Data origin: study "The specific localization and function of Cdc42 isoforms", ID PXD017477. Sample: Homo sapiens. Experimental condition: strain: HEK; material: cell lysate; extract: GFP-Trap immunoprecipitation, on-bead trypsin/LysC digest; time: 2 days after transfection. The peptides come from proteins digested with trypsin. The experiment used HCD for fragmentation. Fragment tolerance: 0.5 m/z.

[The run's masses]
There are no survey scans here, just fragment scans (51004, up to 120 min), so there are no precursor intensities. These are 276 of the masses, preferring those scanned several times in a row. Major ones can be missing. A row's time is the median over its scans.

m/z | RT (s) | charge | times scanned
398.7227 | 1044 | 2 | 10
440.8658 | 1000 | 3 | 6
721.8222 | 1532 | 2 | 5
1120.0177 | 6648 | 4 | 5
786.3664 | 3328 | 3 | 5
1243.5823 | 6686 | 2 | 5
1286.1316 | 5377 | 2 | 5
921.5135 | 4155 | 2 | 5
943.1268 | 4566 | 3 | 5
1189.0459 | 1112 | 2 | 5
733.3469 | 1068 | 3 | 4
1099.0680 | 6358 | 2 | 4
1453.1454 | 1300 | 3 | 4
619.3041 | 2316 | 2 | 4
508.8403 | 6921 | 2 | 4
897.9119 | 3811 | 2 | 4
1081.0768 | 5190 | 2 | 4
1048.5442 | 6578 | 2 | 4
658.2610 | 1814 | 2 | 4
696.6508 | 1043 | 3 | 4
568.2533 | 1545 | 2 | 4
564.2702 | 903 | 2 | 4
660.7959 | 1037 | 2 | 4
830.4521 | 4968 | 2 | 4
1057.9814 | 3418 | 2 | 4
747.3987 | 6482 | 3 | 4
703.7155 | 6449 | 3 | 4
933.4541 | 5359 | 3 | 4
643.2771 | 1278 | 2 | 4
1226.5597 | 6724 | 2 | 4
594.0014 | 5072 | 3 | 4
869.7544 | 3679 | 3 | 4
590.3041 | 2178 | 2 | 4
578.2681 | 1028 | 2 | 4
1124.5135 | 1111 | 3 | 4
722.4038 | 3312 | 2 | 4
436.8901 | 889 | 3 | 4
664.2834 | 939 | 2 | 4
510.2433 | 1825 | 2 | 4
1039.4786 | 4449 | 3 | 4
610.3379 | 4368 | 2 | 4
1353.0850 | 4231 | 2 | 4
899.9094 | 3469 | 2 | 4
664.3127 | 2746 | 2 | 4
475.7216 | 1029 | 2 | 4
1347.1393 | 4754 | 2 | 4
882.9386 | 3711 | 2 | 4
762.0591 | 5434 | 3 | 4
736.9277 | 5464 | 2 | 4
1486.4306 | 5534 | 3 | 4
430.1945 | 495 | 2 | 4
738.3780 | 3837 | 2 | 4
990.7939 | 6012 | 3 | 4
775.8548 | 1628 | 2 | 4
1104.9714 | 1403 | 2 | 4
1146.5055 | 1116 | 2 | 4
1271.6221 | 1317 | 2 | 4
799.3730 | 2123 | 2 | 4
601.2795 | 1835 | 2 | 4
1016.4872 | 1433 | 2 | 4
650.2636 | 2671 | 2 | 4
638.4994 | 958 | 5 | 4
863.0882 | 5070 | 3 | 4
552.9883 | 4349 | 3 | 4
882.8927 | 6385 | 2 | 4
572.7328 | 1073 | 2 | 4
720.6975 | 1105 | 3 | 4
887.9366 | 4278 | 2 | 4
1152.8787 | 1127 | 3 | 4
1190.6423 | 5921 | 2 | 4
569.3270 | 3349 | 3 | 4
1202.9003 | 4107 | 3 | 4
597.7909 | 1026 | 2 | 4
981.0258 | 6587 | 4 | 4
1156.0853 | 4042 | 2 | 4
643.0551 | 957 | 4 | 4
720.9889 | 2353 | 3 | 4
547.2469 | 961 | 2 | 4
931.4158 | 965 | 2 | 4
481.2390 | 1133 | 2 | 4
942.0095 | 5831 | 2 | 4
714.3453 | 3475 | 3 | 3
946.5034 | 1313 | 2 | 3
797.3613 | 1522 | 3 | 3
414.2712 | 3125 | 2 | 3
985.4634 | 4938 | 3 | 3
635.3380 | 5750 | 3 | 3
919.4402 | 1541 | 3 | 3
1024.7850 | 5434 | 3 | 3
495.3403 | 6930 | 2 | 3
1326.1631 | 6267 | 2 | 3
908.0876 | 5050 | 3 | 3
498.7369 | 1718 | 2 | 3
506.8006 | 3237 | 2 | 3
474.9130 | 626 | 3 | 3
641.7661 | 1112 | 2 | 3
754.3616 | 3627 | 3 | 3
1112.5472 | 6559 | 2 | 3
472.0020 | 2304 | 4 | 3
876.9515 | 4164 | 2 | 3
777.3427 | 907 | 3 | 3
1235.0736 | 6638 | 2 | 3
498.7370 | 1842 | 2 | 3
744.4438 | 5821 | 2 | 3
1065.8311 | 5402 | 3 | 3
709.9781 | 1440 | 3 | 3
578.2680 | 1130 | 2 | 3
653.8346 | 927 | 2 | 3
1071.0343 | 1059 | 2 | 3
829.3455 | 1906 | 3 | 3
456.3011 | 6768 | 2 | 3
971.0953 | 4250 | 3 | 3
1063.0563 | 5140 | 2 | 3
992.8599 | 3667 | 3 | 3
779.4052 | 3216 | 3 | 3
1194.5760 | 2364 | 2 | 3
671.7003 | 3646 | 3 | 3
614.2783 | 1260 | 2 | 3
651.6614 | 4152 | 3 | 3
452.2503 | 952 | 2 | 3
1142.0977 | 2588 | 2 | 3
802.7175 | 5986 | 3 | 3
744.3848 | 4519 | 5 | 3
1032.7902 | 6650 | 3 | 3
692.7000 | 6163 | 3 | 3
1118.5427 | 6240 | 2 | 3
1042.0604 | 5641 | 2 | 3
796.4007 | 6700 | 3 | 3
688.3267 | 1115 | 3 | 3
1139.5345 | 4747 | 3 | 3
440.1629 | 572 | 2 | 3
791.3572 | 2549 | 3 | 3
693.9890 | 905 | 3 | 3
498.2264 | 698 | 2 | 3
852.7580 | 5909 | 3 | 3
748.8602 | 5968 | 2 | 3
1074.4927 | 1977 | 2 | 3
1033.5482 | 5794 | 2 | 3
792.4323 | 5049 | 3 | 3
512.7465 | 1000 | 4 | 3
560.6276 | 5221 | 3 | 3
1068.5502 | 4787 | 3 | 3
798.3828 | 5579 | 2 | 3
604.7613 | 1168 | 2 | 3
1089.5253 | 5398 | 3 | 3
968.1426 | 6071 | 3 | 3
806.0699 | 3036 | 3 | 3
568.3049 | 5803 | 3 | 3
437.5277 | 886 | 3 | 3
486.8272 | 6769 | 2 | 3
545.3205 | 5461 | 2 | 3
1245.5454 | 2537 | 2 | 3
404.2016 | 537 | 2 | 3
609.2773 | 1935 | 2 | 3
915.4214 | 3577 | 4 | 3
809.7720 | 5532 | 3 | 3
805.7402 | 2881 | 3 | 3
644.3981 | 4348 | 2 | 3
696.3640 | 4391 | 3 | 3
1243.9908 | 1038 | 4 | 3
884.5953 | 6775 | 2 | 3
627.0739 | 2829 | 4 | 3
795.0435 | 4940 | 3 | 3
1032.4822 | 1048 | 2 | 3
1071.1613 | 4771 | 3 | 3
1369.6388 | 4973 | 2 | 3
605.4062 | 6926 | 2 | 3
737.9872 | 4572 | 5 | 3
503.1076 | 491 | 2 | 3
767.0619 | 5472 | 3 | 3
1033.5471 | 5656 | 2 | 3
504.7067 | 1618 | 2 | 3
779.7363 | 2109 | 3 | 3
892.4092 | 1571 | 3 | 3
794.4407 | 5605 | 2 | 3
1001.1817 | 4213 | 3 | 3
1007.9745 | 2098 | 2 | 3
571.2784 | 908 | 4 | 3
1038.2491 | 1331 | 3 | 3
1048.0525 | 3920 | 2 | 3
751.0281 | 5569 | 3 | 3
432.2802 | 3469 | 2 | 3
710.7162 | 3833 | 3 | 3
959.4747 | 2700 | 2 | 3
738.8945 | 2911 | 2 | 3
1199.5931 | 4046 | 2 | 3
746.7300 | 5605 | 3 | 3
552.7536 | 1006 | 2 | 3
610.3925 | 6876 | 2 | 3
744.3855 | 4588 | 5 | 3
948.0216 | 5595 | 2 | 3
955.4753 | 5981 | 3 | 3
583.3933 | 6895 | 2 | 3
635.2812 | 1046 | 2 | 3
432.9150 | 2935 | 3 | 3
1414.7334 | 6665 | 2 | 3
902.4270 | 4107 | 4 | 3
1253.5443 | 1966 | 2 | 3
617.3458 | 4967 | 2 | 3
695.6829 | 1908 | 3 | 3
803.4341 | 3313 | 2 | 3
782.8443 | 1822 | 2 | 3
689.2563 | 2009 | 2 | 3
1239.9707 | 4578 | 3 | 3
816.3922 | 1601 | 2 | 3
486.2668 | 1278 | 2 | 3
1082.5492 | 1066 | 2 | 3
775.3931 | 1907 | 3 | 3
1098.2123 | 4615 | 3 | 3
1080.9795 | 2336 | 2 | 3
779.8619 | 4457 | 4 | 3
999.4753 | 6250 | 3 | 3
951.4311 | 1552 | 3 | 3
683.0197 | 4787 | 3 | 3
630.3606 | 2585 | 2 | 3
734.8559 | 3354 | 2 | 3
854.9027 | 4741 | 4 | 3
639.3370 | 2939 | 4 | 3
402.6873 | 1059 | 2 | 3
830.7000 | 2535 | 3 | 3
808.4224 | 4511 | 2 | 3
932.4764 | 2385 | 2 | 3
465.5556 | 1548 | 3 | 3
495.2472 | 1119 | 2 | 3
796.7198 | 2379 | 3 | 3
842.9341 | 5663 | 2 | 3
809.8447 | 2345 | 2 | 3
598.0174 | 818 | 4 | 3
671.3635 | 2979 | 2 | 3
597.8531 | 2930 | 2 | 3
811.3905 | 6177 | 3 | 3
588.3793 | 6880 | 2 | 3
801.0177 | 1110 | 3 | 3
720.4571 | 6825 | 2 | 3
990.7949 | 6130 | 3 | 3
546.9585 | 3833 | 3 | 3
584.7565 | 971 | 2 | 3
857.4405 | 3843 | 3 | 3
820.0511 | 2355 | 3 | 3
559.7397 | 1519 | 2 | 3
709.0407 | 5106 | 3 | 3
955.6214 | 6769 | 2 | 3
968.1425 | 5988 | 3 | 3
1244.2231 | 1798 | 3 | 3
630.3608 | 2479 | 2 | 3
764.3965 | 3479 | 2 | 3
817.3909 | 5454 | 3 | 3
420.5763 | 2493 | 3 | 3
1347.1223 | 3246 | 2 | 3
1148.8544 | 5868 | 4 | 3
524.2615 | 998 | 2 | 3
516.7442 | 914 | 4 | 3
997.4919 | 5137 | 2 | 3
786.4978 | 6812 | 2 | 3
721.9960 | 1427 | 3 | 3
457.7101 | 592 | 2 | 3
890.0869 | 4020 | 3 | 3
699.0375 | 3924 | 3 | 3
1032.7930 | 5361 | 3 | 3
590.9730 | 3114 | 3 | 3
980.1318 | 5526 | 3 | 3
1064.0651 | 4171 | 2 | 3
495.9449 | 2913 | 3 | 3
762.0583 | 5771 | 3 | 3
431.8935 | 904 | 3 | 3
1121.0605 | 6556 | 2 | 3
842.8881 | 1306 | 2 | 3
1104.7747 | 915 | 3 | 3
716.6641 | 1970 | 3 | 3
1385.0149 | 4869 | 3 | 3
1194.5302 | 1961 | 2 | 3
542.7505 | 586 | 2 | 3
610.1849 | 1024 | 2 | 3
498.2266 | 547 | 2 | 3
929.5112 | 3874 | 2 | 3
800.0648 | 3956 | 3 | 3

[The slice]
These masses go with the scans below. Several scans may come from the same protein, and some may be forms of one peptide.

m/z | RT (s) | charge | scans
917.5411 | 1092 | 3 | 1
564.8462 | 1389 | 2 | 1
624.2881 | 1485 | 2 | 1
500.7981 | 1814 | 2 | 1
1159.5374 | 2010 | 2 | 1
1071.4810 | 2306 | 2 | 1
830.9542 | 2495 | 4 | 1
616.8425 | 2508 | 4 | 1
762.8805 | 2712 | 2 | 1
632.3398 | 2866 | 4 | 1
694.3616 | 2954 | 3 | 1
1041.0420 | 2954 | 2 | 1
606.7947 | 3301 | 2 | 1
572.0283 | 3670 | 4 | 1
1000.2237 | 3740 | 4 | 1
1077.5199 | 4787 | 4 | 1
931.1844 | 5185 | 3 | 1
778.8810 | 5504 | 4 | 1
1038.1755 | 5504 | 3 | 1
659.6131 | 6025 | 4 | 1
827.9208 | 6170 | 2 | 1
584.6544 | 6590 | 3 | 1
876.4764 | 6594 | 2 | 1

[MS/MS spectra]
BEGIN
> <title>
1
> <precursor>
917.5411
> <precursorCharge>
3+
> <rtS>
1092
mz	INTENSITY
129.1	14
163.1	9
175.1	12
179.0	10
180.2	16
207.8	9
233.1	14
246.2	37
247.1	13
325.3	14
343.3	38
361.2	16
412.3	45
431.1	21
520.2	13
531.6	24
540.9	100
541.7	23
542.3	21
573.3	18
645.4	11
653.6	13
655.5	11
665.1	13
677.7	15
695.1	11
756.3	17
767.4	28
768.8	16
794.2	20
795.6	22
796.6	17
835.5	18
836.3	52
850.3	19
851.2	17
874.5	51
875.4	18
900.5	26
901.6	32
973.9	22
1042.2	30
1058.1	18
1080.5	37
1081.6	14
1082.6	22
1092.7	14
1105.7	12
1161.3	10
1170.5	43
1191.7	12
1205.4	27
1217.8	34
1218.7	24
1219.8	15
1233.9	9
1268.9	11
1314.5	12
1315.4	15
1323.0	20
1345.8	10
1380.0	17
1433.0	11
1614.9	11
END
Shortlist:
- KDVPVKKPAGPSISKPAAKPAAAGAPPAK with an M+1 precursor | probable
Source protein: Myosin light chain 6B (MYL6B, P14649)
Peaks accounted for: y4+ 412.3, y14+ 1217.8, y15+ 1345.8, y16+ 1433.0, y23++ 1042.2, y27+++ 836.3, b3+ 343.3, b7+ 795.6, b23++ 1105.7, y1-H2O+ 129.1, b3-H2O+ 325.3, y28+++ or b8-H2O+ 874.5, y14+ isotope 1218.7

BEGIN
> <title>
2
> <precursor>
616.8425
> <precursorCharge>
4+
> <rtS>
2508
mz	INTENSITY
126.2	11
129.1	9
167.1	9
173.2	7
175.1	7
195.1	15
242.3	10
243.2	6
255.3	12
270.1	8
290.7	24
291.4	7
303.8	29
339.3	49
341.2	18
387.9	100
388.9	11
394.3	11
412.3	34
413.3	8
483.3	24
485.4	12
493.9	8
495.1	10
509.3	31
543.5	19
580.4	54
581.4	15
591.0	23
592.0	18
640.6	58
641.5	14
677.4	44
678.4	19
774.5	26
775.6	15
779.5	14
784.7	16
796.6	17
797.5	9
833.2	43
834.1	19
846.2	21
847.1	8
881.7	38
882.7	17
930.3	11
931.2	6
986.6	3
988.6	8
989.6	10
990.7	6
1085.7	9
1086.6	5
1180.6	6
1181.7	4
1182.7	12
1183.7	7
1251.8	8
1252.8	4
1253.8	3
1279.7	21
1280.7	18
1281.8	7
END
Shortlist:
- APTAAPPPPPPSRPSVAVPPPPPNR | confident
Source protein: Actin nucleation-promoting factor WASL (WASL, O00401)
Peaks accounted for: y1+ 175.1, y4+ 483.3, y5+ 580.4, y5++ 290.7, y6+ 677.4, y6++ 339.3, y7+ 774.5, y7++ 387.9, y15++ 784.7, y16++ 833.2, y17++ 881.7, y18++ 930.3, b3+ 270.1, b4+ 341.2, b5+ 412.3, b6+ 509.3, b6++ 255.3, b7++ 303.8, b17++ 796.6, b18++ 846.2, b5-H2O+ 394.3, a3+ or y4++ 242.3, b5+ isotope 413.3, y5+ isotope 581.4, y6+ isotope 678.4, y7+ isotope 775.6

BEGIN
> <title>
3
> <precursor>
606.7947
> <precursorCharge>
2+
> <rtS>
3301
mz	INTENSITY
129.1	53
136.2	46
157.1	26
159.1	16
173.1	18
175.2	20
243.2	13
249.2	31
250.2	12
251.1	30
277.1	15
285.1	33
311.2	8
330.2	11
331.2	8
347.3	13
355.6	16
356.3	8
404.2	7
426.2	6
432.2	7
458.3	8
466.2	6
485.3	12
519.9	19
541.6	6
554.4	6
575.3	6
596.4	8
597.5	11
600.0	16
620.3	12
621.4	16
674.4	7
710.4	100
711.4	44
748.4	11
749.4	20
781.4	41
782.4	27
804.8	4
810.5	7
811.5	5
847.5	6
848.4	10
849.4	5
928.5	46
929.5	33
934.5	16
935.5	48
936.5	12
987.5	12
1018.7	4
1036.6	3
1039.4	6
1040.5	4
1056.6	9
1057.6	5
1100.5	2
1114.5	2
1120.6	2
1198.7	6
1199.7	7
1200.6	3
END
Shortlist:
- GVQFAPFSTCR | probable
Source protein: Alkyldihydroxyacetonephosphate synthase, peroxisomal (AGPS, O00116)
Peaks accounted for: y1+ 175.2, y4+ 466.2, y6+ 710.4, y6++ 355.6, y7+ 781.4, y8+ 928.5, y9+ 1056.6, b2+ 157.1, b3+ 285.1, b4+ 432.2, b9+ 935.5, y5-NH3+ 596.4, y9-NH3+ 1039.4, y9-H2O++ 519.9, b5-H2O+ 485.3, a2+ 129.1, a4+ 404.2, y6+ isotope 711.4, y8+ isotope 929.5, b9+ isotope 936.5, y9-NH3+ isotope 1040.5, y9+ isotope 1057.6

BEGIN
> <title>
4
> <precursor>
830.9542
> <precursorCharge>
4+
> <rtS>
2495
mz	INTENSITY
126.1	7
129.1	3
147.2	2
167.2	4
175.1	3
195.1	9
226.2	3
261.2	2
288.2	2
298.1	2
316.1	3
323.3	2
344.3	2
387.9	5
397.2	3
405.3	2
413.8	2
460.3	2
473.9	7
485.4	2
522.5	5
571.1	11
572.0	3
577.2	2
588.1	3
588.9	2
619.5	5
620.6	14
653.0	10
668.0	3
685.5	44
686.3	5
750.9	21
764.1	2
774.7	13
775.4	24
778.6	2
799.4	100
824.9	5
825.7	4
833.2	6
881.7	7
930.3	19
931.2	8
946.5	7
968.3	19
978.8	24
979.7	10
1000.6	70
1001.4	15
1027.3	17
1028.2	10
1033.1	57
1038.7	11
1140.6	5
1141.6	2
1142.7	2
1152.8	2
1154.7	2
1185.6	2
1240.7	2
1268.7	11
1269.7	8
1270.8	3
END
Relative to scan 2, the neutral mass is about 856.45 Da heavier. Shared peaks include that scan's y1+, y7++, y16++, y17++ and y18++. Moved by the same mass: that scan's b5+ to 1268.7 (b14+ here).
Shortlist:
- GAPPPPPSRAPTAAPPPPPPSRPSVAVPPPPPNR | likely
Source protein: Actin nucleation-promoting factor WASL (WASL, O00401), if the peptide is right
Peaks accounted for: y1+ 175.1, y7++ 387.9, y10++ 522.5, y16++ 833.2, y17++ 881.7, y18++ 930.3, y18+++ 620.6, y19++ 978.8, y19+++ 653.0, y20++ 1027.3, y20+++ 685.5, y29+++ 968.3, y30+++ 1000.6, b2+ 129.1, b3+ 226.2, b4+ 323.3, b14+ 1268.7, b22-H2O++ 1038.7, a14+ 1240.7, b14+ isotope 1269.7

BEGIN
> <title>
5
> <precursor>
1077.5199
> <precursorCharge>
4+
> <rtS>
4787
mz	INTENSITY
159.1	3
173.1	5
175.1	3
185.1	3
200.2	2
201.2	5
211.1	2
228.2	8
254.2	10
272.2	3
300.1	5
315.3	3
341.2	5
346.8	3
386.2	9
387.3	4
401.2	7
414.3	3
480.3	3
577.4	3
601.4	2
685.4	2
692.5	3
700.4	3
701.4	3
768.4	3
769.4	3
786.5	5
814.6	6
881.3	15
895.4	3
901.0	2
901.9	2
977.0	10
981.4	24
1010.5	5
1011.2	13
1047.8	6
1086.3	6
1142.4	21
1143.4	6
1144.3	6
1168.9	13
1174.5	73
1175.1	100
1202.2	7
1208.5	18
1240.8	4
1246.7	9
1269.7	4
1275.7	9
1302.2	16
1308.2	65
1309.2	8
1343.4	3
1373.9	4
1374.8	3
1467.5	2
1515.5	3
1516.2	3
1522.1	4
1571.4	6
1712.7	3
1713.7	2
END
Shortlist:
- ASLNPSDTPPSVVNEDFLHDLKETNISYSQEADDRVFR with an M+1 precursor | likely
- ASLNPSDTPPSVVN[Deamidated]EDFLHDLKETNISYSQEADDRVFR | unlikely
Either deamidation, or the instrument picked a heavier isotope.
Source protein: Alkyldihydroxyacetonephosphate synthase, peroxisomal (AGPS, O00116)
Fragments explained for the leading candidate: y1+ 175.1, y3++ 211.1, y4+ 577.4, y5+ 692.5, y5++ 346.8, y15++ 901.0, y18++ 1086.3, y29+++ 1142.4, y30+++ 1174.5, y32+++ 1246.7, y33+++ 1275.7, b2+ 159.1, b3+ 272.2, b4+ 386.2, b7+ 685.4, b8+ 786.5, b19++ 1011.2, b3-H2O+ 254.2, b8-H2O+ 768.4, b8-NH3+ 769.4

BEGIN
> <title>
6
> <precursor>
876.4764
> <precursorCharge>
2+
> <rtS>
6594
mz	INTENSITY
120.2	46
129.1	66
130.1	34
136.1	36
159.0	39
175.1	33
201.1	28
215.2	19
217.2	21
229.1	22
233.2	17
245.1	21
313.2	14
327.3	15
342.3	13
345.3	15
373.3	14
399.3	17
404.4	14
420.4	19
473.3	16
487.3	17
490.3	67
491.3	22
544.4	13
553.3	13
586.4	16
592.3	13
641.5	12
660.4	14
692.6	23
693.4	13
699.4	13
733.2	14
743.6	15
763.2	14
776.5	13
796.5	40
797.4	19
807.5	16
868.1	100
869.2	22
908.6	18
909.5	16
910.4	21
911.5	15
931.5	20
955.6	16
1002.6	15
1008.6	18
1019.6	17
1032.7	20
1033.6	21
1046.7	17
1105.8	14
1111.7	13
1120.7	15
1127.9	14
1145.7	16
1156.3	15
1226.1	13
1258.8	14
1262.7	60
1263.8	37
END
Shortlist:
- RFADAASLLLSLMTSR | probable
Source protein: Nuclear pore complex protein Nup85 (NUP85, Q9BW27)
Peaks accounted for: y1+ 175.1, y7+ 807.5, y9+ 1033.6, y10+ 1120.7, y12+ 1262.7, b4+ 490.3, b11+ 1145.7, b12+ 1258.8, y2-NH3+ 245.1, y3-H2O+ 345.3, b4-NH3+ 473.3, b5-NH3+ 544.4, a1+ 129.1, imm. F 120.2, b4+ isotope 491.3, y12+ isotope 1263.8

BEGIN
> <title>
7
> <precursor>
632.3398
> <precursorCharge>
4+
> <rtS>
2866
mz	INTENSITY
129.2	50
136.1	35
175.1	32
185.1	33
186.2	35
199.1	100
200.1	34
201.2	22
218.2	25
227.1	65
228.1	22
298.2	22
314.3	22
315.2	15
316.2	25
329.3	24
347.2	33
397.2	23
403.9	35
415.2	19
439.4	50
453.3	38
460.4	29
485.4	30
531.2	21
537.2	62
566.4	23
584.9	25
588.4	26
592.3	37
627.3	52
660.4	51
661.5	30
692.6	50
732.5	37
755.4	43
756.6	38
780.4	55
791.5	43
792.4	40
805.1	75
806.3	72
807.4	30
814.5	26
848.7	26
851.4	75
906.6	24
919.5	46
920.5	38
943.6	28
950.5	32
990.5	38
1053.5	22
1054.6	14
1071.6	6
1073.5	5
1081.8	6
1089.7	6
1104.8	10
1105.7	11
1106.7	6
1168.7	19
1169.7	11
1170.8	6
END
Shortlist:
- NVKEGCTVSPETISLNVKGPGLQR | probable
Source protein: Dynamin-like GTPase OPA1, mitochondrial (OPA1, O60313)
Peaks accounted for: y1+ 175.1, y6+ 627.3, y7+ 755.4, y10+ 1081.8, y11+ 1168.7, y11++ 584.9, y15++ 805.1, y15+++ 537.2, y16++ 848.7, y16+++ 566.4, b6++ 316.2, b7+ 732.5, b15++ 780.4, b8-NH3+ 814.5, a2+ 186.2, a3+ or y6++ 314.3, b18++ or y9-H2O+ 950.5, y11+ isotope 1169.7

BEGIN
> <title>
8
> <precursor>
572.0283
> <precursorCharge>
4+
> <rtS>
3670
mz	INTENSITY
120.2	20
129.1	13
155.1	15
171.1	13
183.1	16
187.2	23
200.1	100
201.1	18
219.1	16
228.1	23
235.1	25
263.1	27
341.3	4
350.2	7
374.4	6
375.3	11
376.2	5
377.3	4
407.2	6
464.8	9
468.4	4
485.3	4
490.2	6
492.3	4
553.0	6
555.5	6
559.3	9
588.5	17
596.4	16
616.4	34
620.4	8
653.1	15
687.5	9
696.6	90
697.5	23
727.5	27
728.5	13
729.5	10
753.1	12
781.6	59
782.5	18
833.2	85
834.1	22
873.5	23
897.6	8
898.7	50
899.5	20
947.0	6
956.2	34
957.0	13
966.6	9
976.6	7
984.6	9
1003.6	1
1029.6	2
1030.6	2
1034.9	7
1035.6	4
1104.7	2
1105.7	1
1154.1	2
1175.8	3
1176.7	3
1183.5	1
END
Shortlist:
- NLFDMCGISEAQLKDRETSK | probable
Source protein: Actin nucleation-promoting factor WASL (WASL, O00401)
Peaks accounted for: y5+ 620.4, y8+ 976.6, y9+ 1104.7, y9++ 553.0, y10+ 1175.8, y10++ 588.5, y11++ 653.1, y12++ 696.6, y12+++ 464.8, y13++ 753.1, y14++ 781.6, y15++ 833.2, y16++ 898.7, y17++ 956.2, y18++ 1029.6, b2+ 228.1, b3+ 375.3, b4+ 490.2, y1-H2O+ 129.1, y12-H2O++ 687.5, y17-H2O++ 947.0, a2+ 200.1, imm. F 120.2, y9+ isotope 1105.7, y10+ isotope 1176.7

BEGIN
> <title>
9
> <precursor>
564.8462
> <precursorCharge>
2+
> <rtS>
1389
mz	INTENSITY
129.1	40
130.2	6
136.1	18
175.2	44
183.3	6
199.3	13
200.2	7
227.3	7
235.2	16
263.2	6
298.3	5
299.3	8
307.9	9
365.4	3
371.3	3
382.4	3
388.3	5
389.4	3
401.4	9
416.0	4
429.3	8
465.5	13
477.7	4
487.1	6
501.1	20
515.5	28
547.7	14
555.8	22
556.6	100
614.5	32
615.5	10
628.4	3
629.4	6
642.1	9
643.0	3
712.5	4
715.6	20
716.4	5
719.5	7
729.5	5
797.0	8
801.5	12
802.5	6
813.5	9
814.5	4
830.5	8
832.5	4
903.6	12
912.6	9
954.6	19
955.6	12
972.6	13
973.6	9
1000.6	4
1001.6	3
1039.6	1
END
Shortlist:
- KAVTDLLGRR | confident
Source protein: Actin nucleation-promoting factor WASL (WASL, O00401)
Peaks accounted for: y1+ 175.2, y3+ 388.3, y5+ 614.5, y5++ 307.9, y6+ 729.5, y6++ 365.4, y7+ 830.5, y7++ 416.0, y8++ 465.5, y9+ 1000.6, b2+ 200.2, b3+ 299.3, b5+ 515.5, b6+ 628.4, b9+ 954.6, y6-NH3+ 712.5, y7-NH3+ 813.5, y8-NH3+ 912.6, b2-NH3+ 183.3, b4-H2O+ 382.4, p-H2O++ 555.8, y5+ isotope 615.5, y7-NH3+ isotope 814.5, b9+ isotope 955.6, y9+ isotope 1001.6

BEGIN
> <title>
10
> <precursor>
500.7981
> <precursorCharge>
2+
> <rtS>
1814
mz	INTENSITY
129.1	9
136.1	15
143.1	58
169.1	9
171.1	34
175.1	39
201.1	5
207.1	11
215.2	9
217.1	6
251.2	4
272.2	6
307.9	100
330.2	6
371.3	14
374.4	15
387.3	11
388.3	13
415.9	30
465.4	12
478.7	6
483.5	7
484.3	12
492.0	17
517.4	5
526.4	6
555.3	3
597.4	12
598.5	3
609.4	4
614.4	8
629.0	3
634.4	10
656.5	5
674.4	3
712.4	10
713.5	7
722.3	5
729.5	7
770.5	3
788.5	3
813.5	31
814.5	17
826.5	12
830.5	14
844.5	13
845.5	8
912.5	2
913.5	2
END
Compared with scan 9, this peptide measures about 128.10 Da lighter. Shared peaks include that scan's y1+, y3+, y5+, y5++, y6+, y7+, y7++ and y8++. Moved by the same mass: scan 9's b3+ to 171.1 (b2+ here), b5+ to 387.3 (b4+ here), b9+ to 826.5 (b8+ here).
Shortlist:
- AVTDLLGRR | confident
Source protein: Actin nucleation-promoting factor WASL (WASL, O00401)
Peaks accounted for: y1+ 175.1, y3+ 388.3, y4++ 251.2, y5+ 614.4, y5++ 307.9, y6+ 729.5, y7+ 830.5, y7++ 415.9, y8++ 465.4, b2+ 171.1, b3+ 272.2, b4+ 387.3, b8+ 826.5, y3-NH3+ 371.3, y4-NH3+ 484.3, y5-NH3+ 597.4, y6-NH3+ 712.4, y7-NH3+ 813.5, y8-NH3+ 912.5, a2+ 143.1, p-H2O++ 492.0, y5-NH3+ isotope 598.5, y7-NH3+ isotope 814.5

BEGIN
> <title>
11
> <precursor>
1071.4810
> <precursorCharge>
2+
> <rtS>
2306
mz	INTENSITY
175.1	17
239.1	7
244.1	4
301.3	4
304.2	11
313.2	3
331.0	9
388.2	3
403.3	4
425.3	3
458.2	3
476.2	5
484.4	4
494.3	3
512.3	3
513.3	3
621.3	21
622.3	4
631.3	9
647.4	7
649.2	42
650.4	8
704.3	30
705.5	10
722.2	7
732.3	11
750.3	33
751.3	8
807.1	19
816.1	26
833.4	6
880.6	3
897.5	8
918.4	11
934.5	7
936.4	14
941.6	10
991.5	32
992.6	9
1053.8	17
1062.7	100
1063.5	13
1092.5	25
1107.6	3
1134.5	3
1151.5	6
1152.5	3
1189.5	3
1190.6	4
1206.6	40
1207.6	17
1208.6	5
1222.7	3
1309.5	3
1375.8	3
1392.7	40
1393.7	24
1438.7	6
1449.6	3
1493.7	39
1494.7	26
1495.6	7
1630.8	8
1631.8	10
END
Shortlist:
- SSSSYHTWNTGTEGPFVER | confident
Source protein: Gem-associated protein 5 (GEMIN5, Q8TEQ6)
Peaks accounted for: y2+ 304.2, y3+ 403.3, y5+ 647.4, y6+ 704.3, y7+ 833.4, y8+ 934.5, y9+ 991.5, y10+ 1092.5, y11+ 1206.6, y12+ 1392.7, y13+ 1493.7, y14+ 1630.8, y14++ 816.1, y15++ 897.5, b5+ 512.3, b6+ 649.2, b7+ 750.3, b8+ 936.4, b10+ 1151.5, b12+ 1309.5, b13+ 1438.7, y11-NH3+ 1189.5, y12-NH3+ 1375.8, y14-H2O++ 807.1, b3-H2O+ 244.1, b4-H2O+ 331.0, b5-H2O+ 494.3, b6-H2O+ 631.3, b7-H2O+ 732.3, b8-H2O+ 918.4, b10-NH3+ 1134.5, b11-H2O+ 1190.6, a6+ 621.3, a7+ 722.2, b2+ or y1+ 175.1, p-H2O++ 1062.7, b6+ isotope 650.4, y6+ isotope 705.5, b7+ isotope 751.3, y9+ isotope 992.6, b10+ isotope 1152.5, y11+ isotope 1207.6, y12+ isotope 1393.7, y13+ isotope 1494.7, y14+ isotope 1631.8

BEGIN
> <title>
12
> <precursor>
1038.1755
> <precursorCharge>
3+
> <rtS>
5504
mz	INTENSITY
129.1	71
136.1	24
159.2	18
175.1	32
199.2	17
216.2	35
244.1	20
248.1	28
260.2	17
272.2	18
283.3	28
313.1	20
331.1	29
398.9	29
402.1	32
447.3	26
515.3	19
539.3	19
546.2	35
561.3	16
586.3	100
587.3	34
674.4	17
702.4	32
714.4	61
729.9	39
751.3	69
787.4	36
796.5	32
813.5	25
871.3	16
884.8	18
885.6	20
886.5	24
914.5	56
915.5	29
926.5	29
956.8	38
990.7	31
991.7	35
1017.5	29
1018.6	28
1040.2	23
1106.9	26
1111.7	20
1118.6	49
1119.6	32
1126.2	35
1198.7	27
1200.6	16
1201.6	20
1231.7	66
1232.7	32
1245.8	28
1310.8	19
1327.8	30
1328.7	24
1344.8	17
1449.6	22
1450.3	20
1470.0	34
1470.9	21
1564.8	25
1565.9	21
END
Shortlist:
- SKDYEFMWNPHLGYILTCPSNLGTGLR | probable
Source protein: Creatine kinase B-type (CKB, P12277)
Peaks accounted for: y1+ 175.1, y9+ 914.5, y10+ 1017.5, y11+ 1118.6, y12+ 1231.7, y13+ 1344.8, y15+ 1564.8, y18++ 956.8, y20++ 1106.9, y22++ 1245.8, y25++ 1449.6, b2+ 216.2, b3+ 331.1, b4++ 248.1, b9+ 1201.6, b14++ 884.8, b26++ 1470.0, b2-NH3+ 199.2, b3-H2O+ 313.1, imm. Y 136.1, imm. W 159.2, y9+ isotope 915.5, y11+ isotope 1119.6, y12+ isotope 1232.7, y15+ isotope 1565.9

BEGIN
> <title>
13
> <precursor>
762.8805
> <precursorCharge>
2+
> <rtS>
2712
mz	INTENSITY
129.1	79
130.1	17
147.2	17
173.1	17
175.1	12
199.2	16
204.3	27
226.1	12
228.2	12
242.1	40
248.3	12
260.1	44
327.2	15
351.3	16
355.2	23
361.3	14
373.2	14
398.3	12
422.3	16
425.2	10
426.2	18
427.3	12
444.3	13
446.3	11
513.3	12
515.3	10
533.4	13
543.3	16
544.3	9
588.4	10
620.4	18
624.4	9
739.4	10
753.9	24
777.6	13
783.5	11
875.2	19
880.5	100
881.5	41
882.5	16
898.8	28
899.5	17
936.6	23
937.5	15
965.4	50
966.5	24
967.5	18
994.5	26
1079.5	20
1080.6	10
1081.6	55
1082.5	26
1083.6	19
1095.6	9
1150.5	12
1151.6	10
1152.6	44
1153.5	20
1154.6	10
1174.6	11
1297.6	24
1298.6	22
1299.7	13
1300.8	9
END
Shortlist:
- KVFANPEDCVAFGK | probable
Source protein: Microsomal glutathione S-transferase 1 (MGST1, P10620)
Peaks accounted for: y1+ 147.2, y2+ 204.3, y3+ 351.3, y4+ 422.3, y6+ 624.4, y7+ 739.4, y9+ 965.4, y10+ 1079.5, y11+ 1150.5, y12+ 1297.6, b2+ 228.2, b4+ 446.3, b11+ 1174.6, y1-H2O+ 129.1, b5-NH3+ 543.3, p-H2O++ 753.9, y9+ isotope 966.5, y10+ isotope 1080.6, y11+ isotope 1151.6, y12+ isotope 1298.6

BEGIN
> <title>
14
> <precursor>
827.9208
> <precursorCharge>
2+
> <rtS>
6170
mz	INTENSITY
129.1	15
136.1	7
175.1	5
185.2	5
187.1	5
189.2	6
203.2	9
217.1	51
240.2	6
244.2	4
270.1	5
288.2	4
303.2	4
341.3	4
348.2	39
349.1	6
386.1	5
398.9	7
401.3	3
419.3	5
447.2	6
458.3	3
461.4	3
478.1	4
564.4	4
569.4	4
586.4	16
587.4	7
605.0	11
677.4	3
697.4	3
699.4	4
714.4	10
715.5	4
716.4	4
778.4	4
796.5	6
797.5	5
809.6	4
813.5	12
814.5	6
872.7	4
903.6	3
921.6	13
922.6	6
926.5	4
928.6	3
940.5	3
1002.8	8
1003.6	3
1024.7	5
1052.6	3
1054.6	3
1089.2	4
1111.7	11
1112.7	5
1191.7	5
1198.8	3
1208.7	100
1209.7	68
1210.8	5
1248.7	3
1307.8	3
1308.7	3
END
Shortlist:
- SEMVPSCPFIYIIR | probable
Source protein: Nuclear pore complex protein Nup85 (NUP85, Q9BW27)
Peaks accounted for: y1+ 175.1, y2+ 288.2, y3+ 401.3, y4+ 564.4, y5+ 677.4, y7+ 921.6, y7++ 461.4, y8+ 1024.7, y9+ 1111.7, y10+ 1208.7, y10++ 605.0, y11+ 1307.8, b2+ 217.1, b3+ 348.2, b4+ 447.2, y2-H2O+ 270.1, y10-NH3+ 1191.7, b7-H2O+ 716.4, b8-H2O+ 813.5, a2+ 189.2, a4+ 419.3, imm. Y 136.1, b8-H2O+ isotope 814.5, y7+ isotope 922.6, y9+ isotope 1112.7, y10+ isotope 1209.7, y11+ isotope 1308.7

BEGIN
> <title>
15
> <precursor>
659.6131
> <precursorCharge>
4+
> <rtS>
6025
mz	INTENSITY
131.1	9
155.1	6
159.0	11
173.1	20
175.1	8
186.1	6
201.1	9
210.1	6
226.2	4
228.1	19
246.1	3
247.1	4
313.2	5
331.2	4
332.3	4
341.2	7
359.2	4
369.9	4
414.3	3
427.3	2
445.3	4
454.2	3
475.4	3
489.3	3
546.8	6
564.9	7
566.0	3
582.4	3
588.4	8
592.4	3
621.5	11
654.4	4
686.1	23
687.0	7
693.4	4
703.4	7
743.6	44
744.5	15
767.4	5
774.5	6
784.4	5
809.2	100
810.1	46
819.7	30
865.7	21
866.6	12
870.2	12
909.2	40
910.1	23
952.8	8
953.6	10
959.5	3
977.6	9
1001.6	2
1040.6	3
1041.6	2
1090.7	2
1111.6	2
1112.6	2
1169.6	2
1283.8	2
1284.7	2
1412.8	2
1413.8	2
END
Shortlist:
- VTNVGSLLLTPQENESLFTFLGKK | confident
Source protein: Actin nucleation-promoting factor WASL (WASL, O00401)
Peaks accounted for: y4+ 445.3, y5+ 592.4, y6+ 693.4, y8+ 953.6, y9+ 1040.6, y10+ 1169.6, y11+ 1283.8, y12+ 1412.8, y14++ 819.7, y14+++ 546.8, y15++ 870.2, y20++ 1111.6, b2+ 201.1, b4+ 414.3, b8+ 784.4, y4-H2O+ 427.3, b5-NH3+ 454.2, b7-NH3+ 654.4, b8-NH3+ 767.4, a2+ 173.1, y9+ isotope 1041.6, y12+ isotope 1413.8

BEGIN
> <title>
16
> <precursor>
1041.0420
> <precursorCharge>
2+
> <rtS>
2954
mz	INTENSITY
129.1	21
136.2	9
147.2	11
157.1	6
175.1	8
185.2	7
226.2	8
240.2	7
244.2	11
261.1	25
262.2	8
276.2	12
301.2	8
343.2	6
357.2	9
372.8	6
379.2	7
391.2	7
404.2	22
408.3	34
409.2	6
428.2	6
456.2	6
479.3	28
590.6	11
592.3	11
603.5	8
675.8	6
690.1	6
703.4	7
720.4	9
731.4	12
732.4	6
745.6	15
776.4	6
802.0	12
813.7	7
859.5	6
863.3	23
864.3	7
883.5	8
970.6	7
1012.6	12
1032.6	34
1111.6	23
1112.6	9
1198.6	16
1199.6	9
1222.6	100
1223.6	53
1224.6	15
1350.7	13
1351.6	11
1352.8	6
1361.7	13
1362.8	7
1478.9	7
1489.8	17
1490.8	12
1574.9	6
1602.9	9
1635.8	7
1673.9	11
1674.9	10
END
Shortlist:
- VAQGIREEEVSYQLAFNK | confident
Source protein: Exocyst complex component 1 (EXOC1, Q9NV70)
Peaks accounted for: y1+ 147.2, y2+ 261.1, y3+ 408.3, y4+ 479.3, y5+ 592.3, y6+ 720.4, y8+ 970.6, b9+ 1012.6, b10+ 1111.6, b12+ 1361.7, b13+ 1489.8, b13++ 745.6, b14+ 1602.9, b14++ 802.0, b15+ 1673.9, y1-H2O+ 129.1, y2-NH3+ 244.2, y3-NH3+ 391.2, y6-NH3+ 703.4, a14+ 1574.9, y7+ or b8+ 883.5, y10+ or b11+ 1198.6, imm. Y 136.2, y3+ isotope 409.2, b10+ isotope 1112.6, b12+ isotope 1362.8, b13+ isotope 1490.8, b15+ isotope 1674.9

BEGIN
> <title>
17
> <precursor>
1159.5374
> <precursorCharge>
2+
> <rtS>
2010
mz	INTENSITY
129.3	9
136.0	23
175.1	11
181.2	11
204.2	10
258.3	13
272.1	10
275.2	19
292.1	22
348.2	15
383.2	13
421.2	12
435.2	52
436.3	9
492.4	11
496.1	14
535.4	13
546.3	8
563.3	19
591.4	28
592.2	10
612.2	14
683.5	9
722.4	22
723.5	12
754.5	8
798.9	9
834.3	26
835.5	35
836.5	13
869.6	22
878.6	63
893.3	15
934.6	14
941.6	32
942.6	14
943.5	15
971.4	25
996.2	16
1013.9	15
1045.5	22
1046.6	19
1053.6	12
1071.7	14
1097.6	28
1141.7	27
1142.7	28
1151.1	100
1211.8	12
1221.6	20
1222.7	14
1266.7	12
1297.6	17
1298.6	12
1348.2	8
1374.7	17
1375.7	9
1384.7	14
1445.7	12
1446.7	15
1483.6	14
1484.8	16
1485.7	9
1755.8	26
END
Shortlist:
- YQEAAPNVANNTGPHAASCFGAK | probable
Source protein: Catenin delta-1 (CTNND1, O60716)
Peaks accounted for: y3+ 275.2, y6+ 612.2, y7+ 683.5, y8+ 754.5, y11+ 1045.5, y14+ 1374.7, y15+ 1445.7, y18+ 1755.8, y18++ 878.6, b2+ 292.1, b3+ 421.2, b5+ 563.3, y10-NH3+ 971.4, y18-H2O++ 869.6, b5-NH3+ 546.3, y14+ isotope 1375.7

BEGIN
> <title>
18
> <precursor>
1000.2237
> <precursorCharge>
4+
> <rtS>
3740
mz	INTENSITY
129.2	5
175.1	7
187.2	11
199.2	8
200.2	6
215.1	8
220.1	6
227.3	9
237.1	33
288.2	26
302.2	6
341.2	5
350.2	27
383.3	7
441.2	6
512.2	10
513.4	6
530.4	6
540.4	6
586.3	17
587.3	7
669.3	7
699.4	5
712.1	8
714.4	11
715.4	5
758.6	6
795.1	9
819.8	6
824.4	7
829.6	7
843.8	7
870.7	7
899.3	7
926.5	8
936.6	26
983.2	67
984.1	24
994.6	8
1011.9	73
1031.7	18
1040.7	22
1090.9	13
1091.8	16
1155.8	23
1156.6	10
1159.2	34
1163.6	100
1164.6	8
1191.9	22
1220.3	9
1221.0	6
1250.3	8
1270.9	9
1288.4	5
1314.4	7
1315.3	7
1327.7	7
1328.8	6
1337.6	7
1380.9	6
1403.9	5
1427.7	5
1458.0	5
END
Shortlist:
- TLSVEPSQQLDTASTEETDPETSQPEPNRPSELDLR with an M+1 precursor | unlikely
- TLSVEPSQQLDTASTEETDPETSQ[Deamidated]PEPNRPSELDLR | unlikely
- TLSVEPSQQLDTASTEETDPETSQPEPN[Deamidated]RPSELDLR | unlikely
- TLSVEPSQQ[Deamidated]LDTASTEETDPETSQPEPNRPSELDLR | unlikely
Source protein: Gem-associated protein 5 (GEMIN5, Q8TEQ6), if the peptide is right
Fragments explained for the leading candidate: y1+ 175.1, y2+ 288.2, y7+ 829.6, y12++ 712.1, y17++ 983.2, y18++ 1040.7, y19++ 1090.9, y20++ 1155.8, y21++ 1220.3, y22++ 1270.9, y23++ 1314.4, b2+ 215.1, b3+ 302.2, b5+ 530.4, b7+ 714.4, y18-H2O++ 1031.7, b4-H2O+ 383.3, b5-H2O+ 512.2, b8-H2O+ 824.4, b25-H2O++ 1327.7, a2+ 187.2

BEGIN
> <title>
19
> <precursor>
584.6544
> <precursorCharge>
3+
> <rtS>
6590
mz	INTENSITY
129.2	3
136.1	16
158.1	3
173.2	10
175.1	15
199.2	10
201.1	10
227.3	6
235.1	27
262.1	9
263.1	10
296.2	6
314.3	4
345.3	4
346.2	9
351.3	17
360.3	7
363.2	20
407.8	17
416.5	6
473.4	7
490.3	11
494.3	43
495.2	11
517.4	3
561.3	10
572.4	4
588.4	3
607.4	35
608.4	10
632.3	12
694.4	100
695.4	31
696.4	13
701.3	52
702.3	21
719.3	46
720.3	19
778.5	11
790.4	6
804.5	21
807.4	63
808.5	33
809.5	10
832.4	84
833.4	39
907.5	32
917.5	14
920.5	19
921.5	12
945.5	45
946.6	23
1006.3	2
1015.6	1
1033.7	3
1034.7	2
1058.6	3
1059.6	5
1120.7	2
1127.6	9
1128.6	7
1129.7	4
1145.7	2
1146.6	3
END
The same neutral mass as scan 6, in a different charge state and at about the same time. Recurring here: that scan's b4+, b11+, y1+, y7+, y9+ and y10+.
Shortlist:
- RFADAASLLLSLMTSR | confident
Source protein: Nuclear pore complex protein Nup85 (NUP85, Q9BW27)
Peaks accounted for: y1+ 175.1, y2+ 262.1, y3+ 363.2, y4+ 494.3, y5+ 607.4, y6+ 694.4, y7+ 807.4, y8+ 920.5, y9+ 1033.7, y9++ 517.4, y10+ 1120.7, b4+ 490.3, b5+ 561.3, b6+ 632.3, b7+ 719.3, b7++ 360.3, b8+ 832.4, b9+ 945.5, b10+ 1058.6, b11+ 1145.7, y1-NH3+ 158.1, y3-H2O+ 345.3, y3-NH3+ 346.2, y9-H2O+ 1015.6, b7-H2O+ 701.3, b8-H2O++ 407.8, b11-H2O+ 1127.6, a1+ 129.2, y4+ isotope 495.2, y5+ isotope 608.4, b7+ isotope 720.3, y7+ isotope 808.5, b8+ isotope 833.4, y8+ isotope 921.5, b9+ isotope 946.6, y9+ isotope 1034.7

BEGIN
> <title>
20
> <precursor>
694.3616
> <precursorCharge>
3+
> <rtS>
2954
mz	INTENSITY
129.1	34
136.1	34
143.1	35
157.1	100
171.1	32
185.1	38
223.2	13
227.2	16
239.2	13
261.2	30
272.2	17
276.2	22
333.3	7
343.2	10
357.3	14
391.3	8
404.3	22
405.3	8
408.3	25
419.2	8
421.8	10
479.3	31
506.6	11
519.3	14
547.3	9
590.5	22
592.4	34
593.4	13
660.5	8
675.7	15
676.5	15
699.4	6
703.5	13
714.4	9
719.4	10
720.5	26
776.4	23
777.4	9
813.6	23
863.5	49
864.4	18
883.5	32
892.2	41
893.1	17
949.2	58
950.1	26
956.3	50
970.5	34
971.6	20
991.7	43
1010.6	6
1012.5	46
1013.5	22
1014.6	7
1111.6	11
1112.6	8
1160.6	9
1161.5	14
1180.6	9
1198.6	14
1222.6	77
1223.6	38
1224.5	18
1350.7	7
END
The same neutral mass as scan 16, in a different charge state and at about the same time. Shared peaks include scan 16's b9+, b10+, y2+, y3+, y4+, y5+, y6+ and y8+.
Shortlist:
- VAQGIREEEVSYQLAFNK | confident
Source protein: Exocyst complex component 1 (EXOC1, Q9NV70)
Peaks accounted for: y2+ 261.2, y3+ 408.3, y4+ 479.3, y5+ 592.4, y6+ 720.5, y8+ 970.5, y14++ 863.5, y15++ 892.2, y16++ 956.3, y17++ 991.7, b2+ 171.1, b9+ 1012.5, b9++ 506.6, b10+ 1111.6, y1-H2O+ 129.1, y3-NH3+ 391.3, y6-NH3+ 703.5, a2+ 143.1, y7+ or b8+ 883.5, b11-H2O+ or y10-H2O+ 1180.6, y10+ or b11+ 1198.6, imm. Y 136.1, y5+ isotope 593.4, y8+ isotope 971.6, b9+ isotope 1013.5, b10+ isotope 1112.6

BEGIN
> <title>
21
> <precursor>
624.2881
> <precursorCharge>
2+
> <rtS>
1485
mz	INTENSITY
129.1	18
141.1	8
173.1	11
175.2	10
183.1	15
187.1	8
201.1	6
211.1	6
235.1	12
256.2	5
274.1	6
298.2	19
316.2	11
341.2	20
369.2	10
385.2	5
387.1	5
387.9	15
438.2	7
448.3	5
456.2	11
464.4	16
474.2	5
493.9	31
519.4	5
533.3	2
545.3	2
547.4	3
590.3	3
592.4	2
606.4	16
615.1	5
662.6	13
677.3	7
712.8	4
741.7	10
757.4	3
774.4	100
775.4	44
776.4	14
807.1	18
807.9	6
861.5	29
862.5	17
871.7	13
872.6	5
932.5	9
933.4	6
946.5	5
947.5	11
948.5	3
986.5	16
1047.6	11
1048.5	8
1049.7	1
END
Shortlist:
- EADASPASAGICR | probable
Source protein: Nuclear pore complex protein Nup85 (NUP85, Q9BW27)
Peaks accounted for: y1+ 175.2, y4+ 448.3, y5+ 519.4, y6+ 606.4, y7+ 677.3, y8+ 774.4, y8++ 387.9, y9+ 861.5, y10+ 932.5, y11+ 1047.6, b2+ 201.1, b3+ 316.2, b4+ 387.1, b5+ 474.2, y8-NH3+ 757.4, b2-H2O+ 183.1, b3-H2O+ 298.2, b4-H2O+ 369.2, b5-H2O+ 456.2, a2+ 173.1, y8+ isotope 775.4, y9+ isotope 862.5, y10+ isotope 933.4, y11+ isotope 1048.5

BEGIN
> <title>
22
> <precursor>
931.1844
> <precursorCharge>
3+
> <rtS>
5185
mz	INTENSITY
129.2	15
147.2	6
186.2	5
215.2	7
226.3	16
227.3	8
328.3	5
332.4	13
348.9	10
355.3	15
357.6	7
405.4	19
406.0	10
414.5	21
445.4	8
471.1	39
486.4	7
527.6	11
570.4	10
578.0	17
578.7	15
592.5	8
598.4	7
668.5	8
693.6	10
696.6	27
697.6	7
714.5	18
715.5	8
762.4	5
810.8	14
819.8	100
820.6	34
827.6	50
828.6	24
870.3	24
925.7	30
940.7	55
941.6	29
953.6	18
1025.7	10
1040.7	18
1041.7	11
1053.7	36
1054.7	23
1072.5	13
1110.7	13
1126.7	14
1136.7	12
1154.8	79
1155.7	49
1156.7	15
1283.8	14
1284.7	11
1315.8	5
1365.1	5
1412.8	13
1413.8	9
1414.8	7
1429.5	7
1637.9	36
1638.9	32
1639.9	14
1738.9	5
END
Relative to scan 15, this peptide measures about 156.11 Da heavier. Shared peaks include that scan's y5+, y6+, y8+, y9+, y11+, y12+, y14++ and y15++. Shifted by that mass: that scan's b4+ to 570.4 (b5+ here), b8+ to 940.7 (b9+ here).
Shortlist:
- RVTNVGSLLLTPQENESLFTFLGKK | confident
Source protein: Actin nucleation-promoting factor WASL (WASL, O00401)
Peaks accounted for: y1+ 147.2, y3+ 332.4, y4+ 445.4, y5+ 592.5, y6+ 693.6, y8+ 953.6, y9+ 1040.7, y11+ 1283.8, y12+ 1412.8, y14+ 1637.9, y14++ 819.8, y15+ 1738.9, y15++ 870.3, b5+ 570.4, b7+ 714.5, b7++ 357.6, b8+ 827.6, b8++ 414.5, b9+ 940.7, b9++ 471.1, b10+ 1053.7, b10++ 527.6, b11+ 1154.8, b11++ 578.0, b7-H2O++ 348.9, b11-H2O+ 1136.7, a10+ 1025.7, a11+ 1126.7, b7+ isotope 715.5, b8+ isotope 828.6, b9+ isotope 941.6, y9+ isotope 1041.7, b10+ isotope 1054.7, b11+ isotope 1155.7, y11+ isotope 1284.7, y12+ isotope 1413.8, y14+ isotope 1638.9

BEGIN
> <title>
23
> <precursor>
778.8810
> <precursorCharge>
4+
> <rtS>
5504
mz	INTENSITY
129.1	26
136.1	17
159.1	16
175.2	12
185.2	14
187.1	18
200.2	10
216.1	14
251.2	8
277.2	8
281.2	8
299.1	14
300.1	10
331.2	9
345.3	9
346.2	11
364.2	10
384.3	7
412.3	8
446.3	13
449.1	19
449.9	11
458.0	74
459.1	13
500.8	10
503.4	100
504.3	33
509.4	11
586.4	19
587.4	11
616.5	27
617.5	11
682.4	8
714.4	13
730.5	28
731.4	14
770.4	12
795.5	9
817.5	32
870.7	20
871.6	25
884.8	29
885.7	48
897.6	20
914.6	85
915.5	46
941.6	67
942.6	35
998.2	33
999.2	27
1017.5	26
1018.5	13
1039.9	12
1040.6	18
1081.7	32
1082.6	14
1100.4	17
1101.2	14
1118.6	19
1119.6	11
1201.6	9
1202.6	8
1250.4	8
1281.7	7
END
The same neutral mass as scan 12, at another charge and at about the same time. Recurring here: scan 12's b2+, b3+, b9+, b14++, y1+, y9+, y10+ and y11+.
Shortlist:
- SKDYEFMWNPHLGYILTCPSNLGTGLR | probable
Source protein: Creatine kinase B-type (CKB, P12277)
Peaks accounted for: y1+ 175.2, y3+ 345.3, y4+ 446.3, y5+ 503.4, y7+ 730.5, y8+ 817.5, y9+ 914.6, y9++ 458.0, y10+ 1017.5, y10++ 509.4, y11+ 1118.6, b2+ 216.1, b3+ 331.2, b6+ 770.4, b9+ 1201.6, b14++ 884.8, b15++ 941.6, b16++ 998.2, b18++ 1100.4, y9-NH3+ 897.6, b10-NH3+ 1281.7, y6+ or y12++ 616.5, imm. Y 136.1, imm. W 159.1, y5+ isotope 504.3, y7+ isotope 731.4, y9+ isotope 915.5, y10+ isotope 1018.5, y11+ isotope 1119.6

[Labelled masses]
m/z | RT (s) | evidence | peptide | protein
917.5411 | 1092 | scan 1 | KDVPVKKPAGPSISKPAAKPAAAGAPPAK with an M+1 precursor | MYL6B
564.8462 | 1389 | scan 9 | KAVTDLLGRR | WASL
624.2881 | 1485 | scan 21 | EADASPASAGICR | NUP85
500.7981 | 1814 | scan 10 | AVTDLLGRR | WASL
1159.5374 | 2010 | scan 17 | YQEAAPNVANNTGPHAASCFGAK | CTNND1
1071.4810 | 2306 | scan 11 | SSSSYHTWNTGTEGPFVER | GEMIN5
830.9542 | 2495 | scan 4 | GAPPPPPSRAPTAAPPPPPPSRPSVAVPPPPPNR (uncertain) | WASL, if the peptide is right
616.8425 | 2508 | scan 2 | APTAAPPPPPPSRPSVAVPPPPPNR | WASL
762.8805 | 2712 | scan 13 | KVFANPEDCVAFGK | MGST1
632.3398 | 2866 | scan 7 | NVKEGCTVSPETISLNVKGPGLQR | OPA1
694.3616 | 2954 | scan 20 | VAQGIREEEVSYQLAFNK | EXOC1
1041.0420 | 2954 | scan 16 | VAQGIREEEVSYQLAFNK | EXOC1
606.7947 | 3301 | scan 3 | GVQFAPFSTCR | AGPS
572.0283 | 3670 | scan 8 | NLFDMCGISEAQLKDRETSK | WASL
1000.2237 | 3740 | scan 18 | TLSVEPSQQLDTASTEETDPETSQPEPNRPSELDLR with an M+1 precursor (only a guess) | GEMIN5, if the peptide is right
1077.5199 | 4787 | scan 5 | ASLNPSDTPPSVVNEDFLHDLKETNISYSQEADDRVFR with an M+1 precursor (uncertain) | AGPS
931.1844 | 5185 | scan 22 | RVTNVGSLLLTPQENESLFTFLGKK | WASL
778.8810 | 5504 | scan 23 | SKDYEFMWNPHLGYILTCPSNLGTGLR | CKB
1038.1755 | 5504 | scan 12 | SKDYEFMWNPHLGYILTCPSNLGTGLR | CKB
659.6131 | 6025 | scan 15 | VTNVGSLLLTPQENESLFTFLGKK | WASL
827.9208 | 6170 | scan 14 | SEMVPSCPFIYIIR | NUP85
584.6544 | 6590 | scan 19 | RFADAASLLLSLMTSR | NUP85
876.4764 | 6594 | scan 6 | RFADAASLLLSLMTSR | NUP85

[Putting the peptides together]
- Scans 2, 8, 9, 10, 15 and 22: 6 peptides of Actin nucleation-promoting factor WASL (WASL, O00401). These scans cover residues 13-37, 132-141, 234-253 and 317-341 of its 505 residues. Scan 4 may belong here too.
- Scans 3 and 5: 2 peptides of Alkyldihydroxyacetonephosphate synthase, peroxisomal (AGPS, O00116). These scans cover residues 148-185 and 556-566 of its 658 residues.
- Scans 6, 14, 19 and 21: 3 peptides of Nuclear pore complex protein Nup85 (NUP85, Q9BW27). These scans cover residues 45-58, 219-231 and 552-567 of its 656 residues.